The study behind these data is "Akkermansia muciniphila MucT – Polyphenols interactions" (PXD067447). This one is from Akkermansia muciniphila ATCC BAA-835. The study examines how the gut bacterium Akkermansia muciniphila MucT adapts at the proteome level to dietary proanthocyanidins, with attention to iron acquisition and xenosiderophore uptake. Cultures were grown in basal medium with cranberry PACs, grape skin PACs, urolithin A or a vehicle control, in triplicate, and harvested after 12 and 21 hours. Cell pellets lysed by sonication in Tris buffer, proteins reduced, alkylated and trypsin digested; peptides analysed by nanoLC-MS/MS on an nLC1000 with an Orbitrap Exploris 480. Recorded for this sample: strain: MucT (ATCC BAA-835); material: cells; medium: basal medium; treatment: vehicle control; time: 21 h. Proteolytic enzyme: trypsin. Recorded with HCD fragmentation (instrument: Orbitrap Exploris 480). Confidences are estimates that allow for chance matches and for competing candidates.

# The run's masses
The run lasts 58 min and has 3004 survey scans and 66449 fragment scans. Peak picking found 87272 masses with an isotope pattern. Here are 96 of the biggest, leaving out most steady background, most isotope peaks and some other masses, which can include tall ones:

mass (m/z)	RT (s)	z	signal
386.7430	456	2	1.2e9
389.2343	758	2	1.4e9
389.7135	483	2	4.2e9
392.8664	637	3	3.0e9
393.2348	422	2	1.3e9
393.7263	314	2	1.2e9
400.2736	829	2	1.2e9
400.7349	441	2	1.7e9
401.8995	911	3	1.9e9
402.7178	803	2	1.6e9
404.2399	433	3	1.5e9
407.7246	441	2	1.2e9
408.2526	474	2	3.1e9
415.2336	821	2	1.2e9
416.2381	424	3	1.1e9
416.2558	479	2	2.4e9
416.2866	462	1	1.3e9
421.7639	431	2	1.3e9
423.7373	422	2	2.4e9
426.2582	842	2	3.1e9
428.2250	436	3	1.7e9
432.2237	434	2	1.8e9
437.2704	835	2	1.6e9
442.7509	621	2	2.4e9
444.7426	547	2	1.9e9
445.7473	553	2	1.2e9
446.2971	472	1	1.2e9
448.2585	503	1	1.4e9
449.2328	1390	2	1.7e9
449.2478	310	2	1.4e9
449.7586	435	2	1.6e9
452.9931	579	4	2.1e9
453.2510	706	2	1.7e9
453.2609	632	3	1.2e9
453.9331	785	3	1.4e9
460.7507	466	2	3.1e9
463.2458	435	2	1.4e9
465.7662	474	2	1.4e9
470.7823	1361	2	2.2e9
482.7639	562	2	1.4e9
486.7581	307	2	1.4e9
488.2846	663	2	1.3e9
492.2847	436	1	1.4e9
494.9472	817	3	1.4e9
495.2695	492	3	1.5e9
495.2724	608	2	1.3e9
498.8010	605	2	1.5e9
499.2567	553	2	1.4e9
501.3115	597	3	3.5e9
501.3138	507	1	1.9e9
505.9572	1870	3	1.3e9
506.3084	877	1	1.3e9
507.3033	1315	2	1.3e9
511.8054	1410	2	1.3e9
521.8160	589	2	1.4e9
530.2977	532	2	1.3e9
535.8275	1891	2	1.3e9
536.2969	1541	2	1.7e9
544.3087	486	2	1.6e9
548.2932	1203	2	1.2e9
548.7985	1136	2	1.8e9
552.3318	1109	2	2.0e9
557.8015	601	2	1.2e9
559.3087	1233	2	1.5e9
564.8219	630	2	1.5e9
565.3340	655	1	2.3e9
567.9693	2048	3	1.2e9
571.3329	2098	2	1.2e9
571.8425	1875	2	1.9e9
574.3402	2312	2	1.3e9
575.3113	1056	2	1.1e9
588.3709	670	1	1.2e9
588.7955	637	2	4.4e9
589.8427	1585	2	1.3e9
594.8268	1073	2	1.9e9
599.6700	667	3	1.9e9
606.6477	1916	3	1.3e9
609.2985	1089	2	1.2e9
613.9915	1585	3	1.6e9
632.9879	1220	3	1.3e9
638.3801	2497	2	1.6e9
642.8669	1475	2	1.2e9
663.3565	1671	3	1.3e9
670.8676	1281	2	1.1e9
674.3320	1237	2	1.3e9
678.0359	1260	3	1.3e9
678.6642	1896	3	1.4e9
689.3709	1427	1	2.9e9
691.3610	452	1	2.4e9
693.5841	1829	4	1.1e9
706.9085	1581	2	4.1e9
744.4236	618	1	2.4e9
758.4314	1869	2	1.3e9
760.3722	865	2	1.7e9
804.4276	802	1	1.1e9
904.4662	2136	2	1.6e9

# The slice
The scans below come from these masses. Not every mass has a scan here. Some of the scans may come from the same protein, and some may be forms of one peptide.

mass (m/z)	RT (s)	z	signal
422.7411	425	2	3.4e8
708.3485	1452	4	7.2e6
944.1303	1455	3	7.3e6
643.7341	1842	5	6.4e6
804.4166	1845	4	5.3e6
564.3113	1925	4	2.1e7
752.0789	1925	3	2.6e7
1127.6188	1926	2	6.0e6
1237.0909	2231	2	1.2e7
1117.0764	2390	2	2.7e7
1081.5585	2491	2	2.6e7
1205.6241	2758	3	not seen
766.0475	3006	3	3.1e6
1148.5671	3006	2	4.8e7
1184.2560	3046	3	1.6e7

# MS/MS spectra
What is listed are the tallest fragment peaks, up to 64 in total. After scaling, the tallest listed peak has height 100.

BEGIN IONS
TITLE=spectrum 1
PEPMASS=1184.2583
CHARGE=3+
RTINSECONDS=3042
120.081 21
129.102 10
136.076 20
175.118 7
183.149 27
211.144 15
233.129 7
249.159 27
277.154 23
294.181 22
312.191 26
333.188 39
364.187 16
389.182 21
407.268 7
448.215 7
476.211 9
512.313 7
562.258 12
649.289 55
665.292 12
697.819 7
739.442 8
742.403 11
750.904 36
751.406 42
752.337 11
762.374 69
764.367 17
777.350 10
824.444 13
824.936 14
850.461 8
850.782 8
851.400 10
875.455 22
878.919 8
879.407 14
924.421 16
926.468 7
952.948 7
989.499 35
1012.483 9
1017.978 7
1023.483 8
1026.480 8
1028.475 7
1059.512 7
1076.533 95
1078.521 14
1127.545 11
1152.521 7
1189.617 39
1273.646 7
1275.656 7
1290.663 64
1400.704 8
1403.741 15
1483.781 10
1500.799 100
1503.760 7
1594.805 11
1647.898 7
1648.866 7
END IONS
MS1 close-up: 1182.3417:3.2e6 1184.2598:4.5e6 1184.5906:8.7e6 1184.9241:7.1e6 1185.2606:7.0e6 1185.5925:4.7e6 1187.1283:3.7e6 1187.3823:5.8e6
Top hit: LYSPYQFEVKNANSDFFPITISNILSNDGTR
Probability correct: 0.99
Other contenders: none in contention
What each peak is:
ion	m/z
y14	1500.80
y10	1076.53
y7	762.37
y12	1290.66
y6	649.29
y14^2+ isotope	751.41
y11	1189.62
y3	333.19
y14^2+	750.90
y9	989.50
int PI-CO	183.15
a2	249.16
int PIT	312.19
b2	277.15
int PIT-H2O	294.18
y8	875.46
int PYQ	389.18
immonium F	120.08
immonium Y	136.08
b3	364.19
int PI	211.14
y13	1403.74
y15^2+	824.44
int PYQFE	665.29
y5	562.26
b9	1127.55
y14-NH3	1483.78
int SPYQ	476.21
b15^2+	878.92
y4	448.22
y12-NH3	1273.65
y1	175.12
b8	1028.48
y10-NH3	1059.51

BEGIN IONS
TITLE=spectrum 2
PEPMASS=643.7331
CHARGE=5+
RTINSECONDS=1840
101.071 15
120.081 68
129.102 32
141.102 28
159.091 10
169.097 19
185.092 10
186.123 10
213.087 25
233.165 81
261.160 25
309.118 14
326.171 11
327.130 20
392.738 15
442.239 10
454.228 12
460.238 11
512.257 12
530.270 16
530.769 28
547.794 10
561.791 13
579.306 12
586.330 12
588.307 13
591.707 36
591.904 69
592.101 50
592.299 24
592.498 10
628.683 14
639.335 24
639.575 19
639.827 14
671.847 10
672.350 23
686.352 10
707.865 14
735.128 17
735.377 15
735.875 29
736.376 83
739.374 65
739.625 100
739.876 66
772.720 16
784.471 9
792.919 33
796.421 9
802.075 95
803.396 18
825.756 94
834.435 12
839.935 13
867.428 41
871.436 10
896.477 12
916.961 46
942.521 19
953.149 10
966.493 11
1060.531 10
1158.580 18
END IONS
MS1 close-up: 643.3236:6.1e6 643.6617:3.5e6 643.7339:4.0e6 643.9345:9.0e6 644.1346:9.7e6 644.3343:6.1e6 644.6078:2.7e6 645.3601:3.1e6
Top hit: FLPDLQGKPSEAVVEELARTDEGYKHASK
Probability correct: 0.90
Other contenders: none in contention
What each peak is:
ion	m/z
a2	233.17
y27^5+ isotope	591.90
immonium F	120.08
y27^5+ 2nd isotope	592.10
y16^2+	916.96
y15^2+	867.43
y27^5+	591.71
y1-H2O	129.10
b2	261.16
y27^5+ 3rd isotope	592.30
y21^2+	1158.58
y21^3+	772.72
immonium Q	101.07
y23^3+	834.44
b5	586.33
int PDLQ	454.23
y8^2+	460.24
y17^2+	966.49
int LPD	326.17
y26^3+	953.15
y4	442.24

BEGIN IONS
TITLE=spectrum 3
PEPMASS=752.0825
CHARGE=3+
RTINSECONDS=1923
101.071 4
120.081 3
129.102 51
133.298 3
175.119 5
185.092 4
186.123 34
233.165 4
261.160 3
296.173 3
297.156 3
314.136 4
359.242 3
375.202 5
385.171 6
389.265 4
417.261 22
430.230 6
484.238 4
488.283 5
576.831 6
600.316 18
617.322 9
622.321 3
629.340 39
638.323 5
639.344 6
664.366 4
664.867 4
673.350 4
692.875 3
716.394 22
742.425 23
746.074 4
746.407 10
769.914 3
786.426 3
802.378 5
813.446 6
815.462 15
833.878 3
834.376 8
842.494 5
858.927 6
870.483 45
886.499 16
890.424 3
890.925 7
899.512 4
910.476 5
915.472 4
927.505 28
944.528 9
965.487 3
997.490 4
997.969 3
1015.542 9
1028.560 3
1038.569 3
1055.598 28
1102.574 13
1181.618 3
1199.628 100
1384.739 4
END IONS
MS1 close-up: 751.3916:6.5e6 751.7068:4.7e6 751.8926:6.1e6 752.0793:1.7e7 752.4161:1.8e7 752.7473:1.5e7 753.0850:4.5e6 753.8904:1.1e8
Top hit: RFLPDLQGKPSEAVVEELAR
Probability correct: 0.99
Other contenders: none in contention
What each peak is:
ion	m/z
y11	1199.63
b7	870.48
b5	629.34
int GK	186.12
b9	1055.60
b8	927.51
b6	742.43
y6	716.39
b3	417.26
y11^2+	600.32
y8	886.50
y7	815.46
y10	1102.57
precursor-NH3^3+	746.41
y9	1015.54
y5	617.32
int PSEA	385.17
int PDLQGK	639.34
y15^2+	813.45
b10^2+	576.83
y4	488.28
b8-NH3	910.48
a7	842.49
y1	175.12
int FL-CO	233.17
int PSE	314.14
y12^2+ isotope	664.87
y12^2+	664.37
y13	1384.74
precursor-H2O^3+	746.07
a3	389.27
a8	899.51
int PSEAV	484.24
immonium Q	101.07
int PS	185.09
y3	359.24
int FL	261.16
b9-NH3	1038.57
immonium F	120.08
b14^2+	769.91
y11-H2O	1181.62
y13^2+	692.88

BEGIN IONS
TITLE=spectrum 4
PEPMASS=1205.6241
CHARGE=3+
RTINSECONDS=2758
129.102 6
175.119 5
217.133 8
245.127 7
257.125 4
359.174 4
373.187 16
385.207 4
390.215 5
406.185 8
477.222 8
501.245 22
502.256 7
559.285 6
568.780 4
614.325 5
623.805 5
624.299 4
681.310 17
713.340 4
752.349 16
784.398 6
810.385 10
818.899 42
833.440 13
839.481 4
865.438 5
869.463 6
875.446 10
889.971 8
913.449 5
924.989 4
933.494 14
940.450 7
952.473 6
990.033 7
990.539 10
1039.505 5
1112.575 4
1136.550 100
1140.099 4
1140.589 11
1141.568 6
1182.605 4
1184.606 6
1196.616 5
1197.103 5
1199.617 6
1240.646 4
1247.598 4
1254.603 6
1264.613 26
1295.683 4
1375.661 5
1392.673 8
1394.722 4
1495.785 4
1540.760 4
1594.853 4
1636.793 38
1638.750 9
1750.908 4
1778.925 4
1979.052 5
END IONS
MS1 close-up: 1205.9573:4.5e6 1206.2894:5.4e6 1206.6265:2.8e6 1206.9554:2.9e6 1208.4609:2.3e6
Top hit: LSPFGGPGAEQVNKIVAAELPFQQPSSLAGFAGC(pam)R
Probability correct: 0.75
Other contenders: none in contention
What each peak is:
ion	m/z
y11	1136.55
y15^2+	818.90
y15	1636.79
y12	1264.61
int PFQQ	501.25
y6	681.31
y7	752.35
int PFQ	373.19
b19^2+	933.49
b17^2+	833.44
b12	1140.59
y15-NH3^2+	810.39
y16^2+	875.45
b20^2+ isotope	990.54
int PF-CO	217.13
y3	406.19
y4	477.22
y13	1392.67
b20^2+	990.03
int PF	245.13
y9	952.47
precursor-H2O^3+	1199.62
b6	559.29
b9	784.40
b13	1254.60
y8	865.44
b20	1979.05
y1	175.12
y10	1039.51
y13-NH3	1375.66
b10	913.45
y12-H2O^2+	623.81
b15	1495.79
int AAEL	385.21
int QQ	257.13
y5	624.30
y12-NH3	1247.60
b16	1594.85
y11^2+	568.78
int PFGG	359.17
a12	1112.58
b19-NH3^2+	924.99

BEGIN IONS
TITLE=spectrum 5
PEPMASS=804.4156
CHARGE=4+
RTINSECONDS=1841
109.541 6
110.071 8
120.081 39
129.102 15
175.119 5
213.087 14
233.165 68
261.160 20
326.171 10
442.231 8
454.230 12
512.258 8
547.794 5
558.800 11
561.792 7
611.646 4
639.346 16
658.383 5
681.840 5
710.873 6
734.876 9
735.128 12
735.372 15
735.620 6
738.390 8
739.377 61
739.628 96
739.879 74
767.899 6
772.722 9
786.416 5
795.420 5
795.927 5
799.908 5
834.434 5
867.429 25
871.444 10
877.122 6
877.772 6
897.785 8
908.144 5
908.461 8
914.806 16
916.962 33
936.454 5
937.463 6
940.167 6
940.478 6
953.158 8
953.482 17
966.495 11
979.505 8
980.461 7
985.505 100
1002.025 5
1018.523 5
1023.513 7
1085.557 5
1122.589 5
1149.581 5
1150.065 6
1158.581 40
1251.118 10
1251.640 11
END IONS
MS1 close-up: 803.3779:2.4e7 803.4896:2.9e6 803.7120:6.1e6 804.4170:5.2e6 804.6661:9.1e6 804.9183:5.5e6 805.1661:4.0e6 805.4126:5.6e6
The same neutral mass as scan 2, at another charge and at about the same time. Recurring here: that scan's b2, y15^2+, y16^2+, y17^2+, y21^2+, y21^3+, y23^3+ and y26^3+.
Top hit: FLPDLQGKPSEAVVEELARTDEGYKHASK
Probability correct: 0.90
Other contenders: none in contention
What each peak is:
ion	m/z
y27^3+	985.51
y27^4+ isotope	739.63
y27^4+ 2nd isotope	739.88
a2	233.17
y27^4+	739.38
y21^2+	1158.58
immonium F	120.08
y16^2+	916.96
y15^2+	867.43
b2	261.16
y25^3+	914.81
int PDLQGK	639.35
y1-H2O	129.10
int PD	213.09
int PDLQ	454.23
y17^2+	966.50
y23^2+	1251.12
int LPD	326.17
y21^3+	772.72
y26^3+	953.16
immonium H	110.07
y13^2+	738.39
y16-NH3^2+	908.46
int KPSE	442.23
b28^3+	1023.51
y24^3+	877.12
y21-NH3^2+	1150.07
y23^3+	834.43
y18^2+	1002.03
y21-H2O^2+	1149.58
precursor-H2O^4+	799.91
y12^2+	681.84
y16^3+	611.65

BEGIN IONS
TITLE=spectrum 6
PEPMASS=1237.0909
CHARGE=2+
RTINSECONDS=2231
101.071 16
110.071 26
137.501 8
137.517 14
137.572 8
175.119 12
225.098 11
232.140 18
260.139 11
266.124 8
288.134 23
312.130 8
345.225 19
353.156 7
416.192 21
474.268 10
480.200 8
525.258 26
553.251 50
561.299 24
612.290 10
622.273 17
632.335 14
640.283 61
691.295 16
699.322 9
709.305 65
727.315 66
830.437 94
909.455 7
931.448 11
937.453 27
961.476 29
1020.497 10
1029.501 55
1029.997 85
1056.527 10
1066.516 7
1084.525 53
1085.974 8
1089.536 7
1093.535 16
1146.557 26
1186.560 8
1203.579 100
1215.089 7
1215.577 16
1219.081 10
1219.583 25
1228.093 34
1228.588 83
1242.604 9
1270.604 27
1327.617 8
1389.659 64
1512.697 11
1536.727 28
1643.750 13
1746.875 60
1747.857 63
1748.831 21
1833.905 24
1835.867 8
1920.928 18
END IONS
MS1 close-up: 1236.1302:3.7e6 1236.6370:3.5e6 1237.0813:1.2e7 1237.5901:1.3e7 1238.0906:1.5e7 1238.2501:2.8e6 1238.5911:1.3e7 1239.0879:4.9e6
Top hit: TWQHSSPLFWGGQMPTASELGR
Probability correct: 0.99
Other contenders: none in contention
What each peak is:
ion	m/z
y12	1203.58
y8	830.44
y19^2+ isotope	1030.00
precursor-H2O^2+ isotope	1228.59
b6	727.32
b6-H2O	709.31
y13	1389.66
b5	640.28
y16	1746.88
y19^2+	1029.50
b9	1084.53
b4	553.25
precursor-H2O^2+	1228.09
y9	961.48
y14	1536.73
b10	1270.60
b8	937.45
a4	525.26
y11	1146.56
immonium H	110.07
y17	1833.91
y5	561.30
b2	288.13
b3	416.19
y3	345.23
y18	1920.93
y2	232.14
b5-H2O	622.27
immonium Q	101.07
y20^2+	1093.54
y6	632.34
b14	1643.75
y1	175.12
a2	260.14
int HS	225.10
b13	1512.70
y4	474.27
a9	1056.53
y19-H2O^2+	1020.50
a5	612.29
a10	1242.60
a6	699.32
b11	1327.62
int QH	266.12
y21^2+	1186.56
int HSS	312.13
y10	1089.54
b9-H2O	1066.52
int QHS	353.16
a8	909.46

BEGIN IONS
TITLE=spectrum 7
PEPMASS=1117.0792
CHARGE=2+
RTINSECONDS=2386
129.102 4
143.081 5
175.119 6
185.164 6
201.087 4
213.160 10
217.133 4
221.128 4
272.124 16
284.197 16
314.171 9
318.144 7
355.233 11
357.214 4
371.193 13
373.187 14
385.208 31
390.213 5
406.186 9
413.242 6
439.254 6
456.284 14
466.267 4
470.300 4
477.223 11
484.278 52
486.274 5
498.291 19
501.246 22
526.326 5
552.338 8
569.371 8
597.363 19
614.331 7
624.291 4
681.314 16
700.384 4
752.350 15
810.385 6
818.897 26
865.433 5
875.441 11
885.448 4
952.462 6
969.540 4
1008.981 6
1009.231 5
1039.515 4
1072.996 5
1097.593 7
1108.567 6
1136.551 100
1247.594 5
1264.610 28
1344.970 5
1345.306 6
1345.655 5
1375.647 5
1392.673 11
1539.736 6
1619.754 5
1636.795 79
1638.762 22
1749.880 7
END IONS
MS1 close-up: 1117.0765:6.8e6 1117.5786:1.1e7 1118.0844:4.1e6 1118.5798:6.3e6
Top hit: IVAAELPFQQPSSLAGFAGC(pam)R
Probability correct: 0.75
Other contenders: none in contention
What each peak is:
ion	m/z
y11	1136.55
y15	1636.80
b5	484.28
int AAEL	385.21
y12	1264.61
y15^2+	818.90
int PFQQ	501.25
b6	597.36
b3	284.20
int AAE	272.12
y6	681.31
y7	752.35
int PFQ	373.19
a5	456.28
int VAAE	371.19
y16^2+	875.44
y4	477.22
b4	355.23
y13	1392.67
b2	213.16
int AEL	314.17
y3	406.19
b10	1097.59
y16	1749.88
y1	175.12
y15-NH3^2+	810.39
y9	952.46
y14	1539.74
precursor-NH3^2+	1108.57
a2	185.16
int AA	143.08
y8	865.43
y15-NH3	1619.75
y12-NH3	1247.59
int LPFQ	486.27
y13-NH3	1375.65
b5-H2O	466.27
y5	624.29
int AE	201.09
b9	969.54

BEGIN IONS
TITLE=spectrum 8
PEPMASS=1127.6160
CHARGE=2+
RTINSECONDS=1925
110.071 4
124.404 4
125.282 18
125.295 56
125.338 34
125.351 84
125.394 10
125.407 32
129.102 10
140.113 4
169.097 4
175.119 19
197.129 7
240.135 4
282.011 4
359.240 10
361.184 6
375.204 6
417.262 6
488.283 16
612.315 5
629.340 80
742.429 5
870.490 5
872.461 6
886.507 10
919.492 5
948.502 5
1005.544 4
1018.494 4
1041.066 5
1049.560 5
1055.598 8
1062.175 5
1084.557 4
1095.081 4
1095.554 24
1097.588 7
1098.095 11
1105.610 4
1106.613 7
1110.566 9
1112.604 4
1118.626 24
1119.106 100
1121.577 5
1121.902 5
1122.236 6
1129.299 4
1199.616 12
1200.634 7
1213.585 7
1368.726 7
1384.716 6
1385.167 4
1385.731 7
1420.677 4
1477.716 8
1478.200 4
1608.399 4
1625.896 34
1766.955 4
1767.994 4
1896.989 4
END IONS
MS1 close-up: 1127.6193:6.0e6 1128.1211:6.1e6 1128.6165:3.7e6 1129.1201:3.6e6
Same neutral mass as scan 3, in a different charge state and at about the same time. Recurring here: that scan's b7, b9, y1, y3, y4, y8, y11 and y13.
Top hit: RFLPDLQGKPSEAVVEELAR
Probability correct: 0.99
Other contenders: none in contention
What each peak is:
ion	m/z
precursor-NH3^2+	1119.11
b5	629.34
y15	1625.90
precursor-H2O^2+	1118.63
y1	175.12
y4	488.28
y11	1199.62
y8	886.51
y3	359.24
b9	1055.60
b12	1368.73
y13 isotope	1385.73
y13	1384.72
b3	417.26
y19^2+	1049.56
b7	870.49
b6	742.43
y19-NH3^2+	1041.07
b17^2+	948.50
b5-NH3	612.32
y17^2+	919.49
b16	1766.96
y10-H2O	1084.56

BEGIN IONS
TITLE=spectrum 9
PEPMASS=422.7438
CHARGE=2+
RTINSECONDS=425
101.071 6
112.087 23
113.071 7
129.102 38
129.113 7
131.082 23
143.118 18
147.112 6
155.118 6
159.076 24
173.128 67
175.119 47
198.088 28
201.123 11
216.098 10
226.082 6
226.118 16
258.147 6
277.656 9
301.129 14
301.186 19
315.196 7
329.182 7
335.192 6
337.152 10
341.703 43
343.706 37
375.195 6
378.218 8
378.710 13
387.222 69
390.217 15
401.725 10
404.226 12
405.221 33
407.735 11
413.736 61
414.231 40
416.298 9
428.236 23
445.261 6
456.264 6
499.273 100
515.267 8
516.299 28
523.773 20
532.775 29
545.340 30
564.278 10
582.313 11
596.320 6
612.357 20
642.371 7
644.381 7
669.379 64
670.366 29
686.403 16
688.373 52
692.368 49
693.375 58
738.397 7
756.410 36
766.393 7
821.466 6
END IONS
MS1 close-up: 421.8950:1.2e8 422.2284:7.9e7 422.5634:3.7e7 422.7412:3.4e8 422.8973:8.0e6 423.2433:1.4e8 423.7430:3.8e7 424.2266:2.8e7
Top hit: ASGIANRR
Probability correct: 0.90
Other contenders: none in contention
What each peak is:
ion	m/z
y4-NH3	499.27
y7^2+	387.22
y6-NH3	669.38
precursor-H2O^2+	413.74
y1	175.12
precursor-NH3^2+	414.23
y6^2+	343.71
y7-NH3	756.41
b7	670.37
y4	516.30
b3-H2O	198.09
b2	159.08
y3-NH3	428.24
immonium R-NH3	112.09
a2	131.08
y5-NH3	612.36
a4	301.19
y6	686.40
y7-NH3^2+	378.71
b3	216.10
y7-H2O^2+	378.22
a7	642.37
immonium R	129.11
y5^2+	315.20
b4	329.18
y3	445.26
int SGI	258.15
y6-NH3^2+	335.19

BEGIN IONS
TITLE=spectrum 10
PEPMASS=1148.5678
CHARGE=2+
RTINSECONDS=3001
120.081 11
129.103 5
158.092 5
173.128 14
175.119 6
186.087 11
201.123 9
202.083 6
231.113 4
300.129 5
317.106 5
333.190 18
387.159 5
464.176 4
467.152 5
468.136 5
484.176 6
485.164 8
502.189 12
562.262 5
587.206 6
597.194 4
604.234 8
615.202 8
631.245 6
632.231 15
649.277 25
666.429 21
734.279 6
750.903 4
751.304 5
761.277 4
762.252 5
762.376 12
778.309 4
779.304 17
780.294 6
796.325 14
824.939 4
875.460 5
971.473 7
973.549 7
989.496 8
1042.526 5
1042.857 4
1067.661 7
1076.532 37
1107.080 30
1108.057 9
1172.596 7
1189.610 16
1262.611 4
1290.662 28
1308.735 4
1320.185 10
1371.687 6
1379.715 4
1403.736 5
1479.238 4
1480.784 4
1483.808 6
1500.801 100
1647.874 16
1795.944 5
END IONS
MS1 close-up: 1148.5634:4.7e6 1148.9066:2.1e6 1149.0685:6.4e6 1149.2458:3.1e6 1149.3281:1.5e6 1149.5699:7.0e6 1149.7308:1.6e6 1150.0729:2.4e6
Against scan 1, this peptide measures about 1254.63 Da lighter. Recurring here: that scan's y8, y9, y10, y11, y12, y13, y14 and y14^2+.
Top hit: NANSDFFPITISNILSNDGTR
Probability correct: 0.99
Other contenders: none in contention
What each peak is:
ion	m/z
y14	1500.80
y10	1076.53
y12	1290.66
y6	649.28
y3	333.19
b7-NH3	779.30
y15	1647.87
y11	1189.61
b6-NH3	632.23
int IS-CO	173.13
b7	796.33
b5	502.19
y7	762.38
b2	186.09
immonium F	120.08
int IS	201.12
b5-NH3	485.16
y9	989.50
y9-H2O	971.47
y11-NH3	1172.60
b6-H2O	631.25
y1	175.12
int NS	202.08
b5-H2O	484.18
b3	300.13
int NSD	317.11
b4	387.16
y13	1403.74
y8	875.46
a2	158.09
y5	562.26
b7-H2O	778.31
int NSDF	464.18
y14^2+	750.90

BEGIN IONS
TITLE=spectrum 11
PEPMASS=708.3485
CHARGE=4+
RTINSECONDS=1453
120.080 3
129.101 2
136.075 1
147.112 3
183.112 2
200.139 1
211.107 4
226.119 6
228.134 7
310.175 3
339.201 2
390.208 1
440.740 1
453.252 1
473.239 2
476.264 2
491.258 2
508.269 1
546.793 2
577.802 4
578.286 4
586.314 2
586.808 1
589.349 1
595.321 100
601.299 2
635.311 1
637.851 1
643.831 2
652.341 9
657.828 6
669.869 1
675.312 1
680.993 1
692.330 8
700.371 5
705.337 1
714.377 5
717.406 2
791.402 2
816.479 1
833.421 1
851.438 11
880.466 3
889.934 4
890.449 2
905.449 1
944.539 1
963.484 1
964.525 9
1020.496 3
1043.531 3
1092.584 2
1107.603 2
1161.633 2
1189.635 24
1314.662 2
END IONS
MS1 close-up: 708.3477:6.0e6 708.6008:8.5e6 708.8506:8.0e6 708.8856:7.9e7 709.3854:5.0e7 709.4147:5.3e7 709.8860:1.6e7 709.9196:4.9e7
Top hit: TDEGYKHASKYLTVAGGFNVNSTSQR
Probability correct: 0.90
Other contenders: none in contention
What each peak is:
ion	m/z
y6	692.33
y5	578.29
b17^2+	889.93
b19^2+	1020.50
immonium F	120.08
y4-H2O	473.24
y4	491.26
y7	791.40
y3	390.21
b18^2+	963.48
y6-NH3	675.31
immonium Y	136.08
y8	905.45
Looks chimeric with: LNPQIHLQYYK, charge 2, m/z 708.89; its peaks: y1 147.11, b2 228.13, y2 310.18, y4 601.30, y5 714.38, y6 851.44, y7 964.53, y8 1092.58, b9 1107.60, y9 1189.64

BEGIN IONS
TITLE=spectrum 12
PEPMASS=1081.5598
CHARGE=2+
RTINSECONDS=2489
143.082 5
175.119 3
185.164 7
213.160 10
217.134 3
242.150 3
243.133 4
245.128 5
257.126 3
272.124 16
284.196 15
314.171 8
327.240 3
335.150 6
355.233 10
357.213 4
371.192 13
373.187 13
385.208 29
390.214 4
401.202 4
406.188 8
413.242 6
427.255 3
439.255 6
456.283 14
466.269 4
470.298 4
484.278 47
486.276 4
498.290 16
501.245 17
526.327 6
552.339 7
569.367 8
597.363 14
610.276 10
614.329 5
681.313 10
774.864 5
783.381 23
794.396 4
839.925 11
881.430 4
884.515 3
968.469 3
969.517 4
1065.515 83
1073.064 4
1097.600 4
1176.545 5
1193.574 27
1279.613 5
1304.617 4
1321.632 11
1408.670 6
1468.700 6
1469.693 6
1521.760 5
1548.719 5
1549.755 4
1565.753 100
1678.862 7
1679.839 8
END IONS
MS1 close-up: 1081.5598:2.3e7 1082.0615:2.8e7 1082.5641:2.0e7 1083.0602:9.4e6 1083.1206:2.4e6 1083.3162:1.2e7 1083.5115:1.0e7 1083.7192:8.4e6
Top hit: IVAAELPFQQPSSLAGFAGCR
Probability correct: 0.99
Other contenders: none in contention
What each peak is:
ion	m/z
y15	1565.75
y11	1065.52
b5	484.28
int AAEL	385.21
y12	1193.57
y15^2+	783.38
int PFQQ	501.25
int AAE	272.12
b3	284.20
b6	597.36
a5	456.28
int PFQ	373.19
int VAAE	371.19
y16^2+	839.93
y13	1321.63
b4	355.23
b2	213.16
y6	610.28
y7	681.31
int AEL	314.17
y4	406.19
a6	569.37
a2	185.16
y14 isotope	1469.69
y14	1468.70
y3	335.15
int AA	143.08
y15-NH3	1548.72
y12-NH3	1176.55
y15-NH3^2+	774.86
int PF	245.13
b10	1097.60
int EL	243.13
y9	881.43
y13-NH3	1304.62
y8	794.40
b5-H2O	466.27
y1	175.12
y10	968.47
int PF-CO	217.13
int VAA	242.15
a4	327.24
int QQ	257.13
Looks chimeric with: AIDTLKLEGDEATGAQIVYR, charge 2, m/z 1082.07; its peaks: b4 401.20, b8 884.52, y13 1408.67, y14 1521.76

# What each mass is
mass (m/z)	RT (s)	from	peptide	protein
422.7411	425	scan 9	ASGIANRR	Verru_Chthon cassette protein A (B2ULX2)
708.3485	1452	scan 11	TDEGYKHASKYLTVAGGFNVNSTSQR	Verru_Chthon cassette protein A (B2ULX2)
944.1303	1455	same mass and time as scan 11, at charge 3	TDEGYKHASKYLTVAGGFNVNSTSQR	Verru_Chthon cassette protein A (B2ULX2)
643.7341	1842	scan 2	FLPDLQGKPSEAVVEELARTDEGYKHASK	Verru_Chthon cassette protein A (B2ULX2)
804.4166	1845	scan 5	FLPDLQGKPSEAVVEELARTDEGYKHASK	Verru_Chthon cassette protein A (B2ULX2)
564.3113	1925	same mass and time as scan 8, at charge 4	RFLPDLQGKPSEAVVEELAR	Verru_Chthon cassette protein A (B2ULX2)
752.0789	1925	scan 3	RFLPDLQGKPSEAVVEELAR	Verru_Chthon cassette protein A (B2ULX2)
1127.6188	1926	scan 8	RFLPDLQGKPSEAVVEELAR	Verru_Chthon cassette protein A (B2ULX2)
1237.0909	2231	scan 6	TWQHSSPLFWGGQMPTASELGR	Verru_Chthon cassette protein A (B2ULX2)
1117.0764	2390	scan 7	IVAAELPFQQPSSLAGFAGC(pam)R (uncertain)	Verru_Chthon cassette protein A (B2ULX2), if the peptide is right
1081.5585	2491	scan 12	IVAAELPFQQPSSLAGFAGCR	Verru_Chthon cassette protein A (B2ULX2)
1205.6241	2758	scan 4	LSPFGGPGAEQVNKIVAAELPFQQPSSLAGFAGC(pam)R (uncertain)	Verru_Chthon cassette protein A (B2ULX2), if the peptide is right
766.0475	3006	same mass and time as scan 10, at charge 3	NANSDFFPITISNILSNDGTR	Verru_Chthon cassette protein A (B2ULX2)
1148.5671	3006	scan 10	NANSDFFPITISNILSNDGTR	Verru_Chthon cassette protein A (B2ULX2)
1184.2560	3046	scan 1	LYSPYQFEVKNANSDFFPITISNILSNDGTR	Verru_Chthon cassette protein A (B2ULX2)

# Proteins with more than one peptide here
- Scans 1, 2, 3, 5, 6, 8, 9, 10, 11 and 12: 8 peptides of Verru_Chthon cassette protein A (Amuc_0172, B2ULX2). These scans cover residues 789-841, 856-876 and 986-1038 of its 1299 residues. Scans 4 and 7 may belong here too.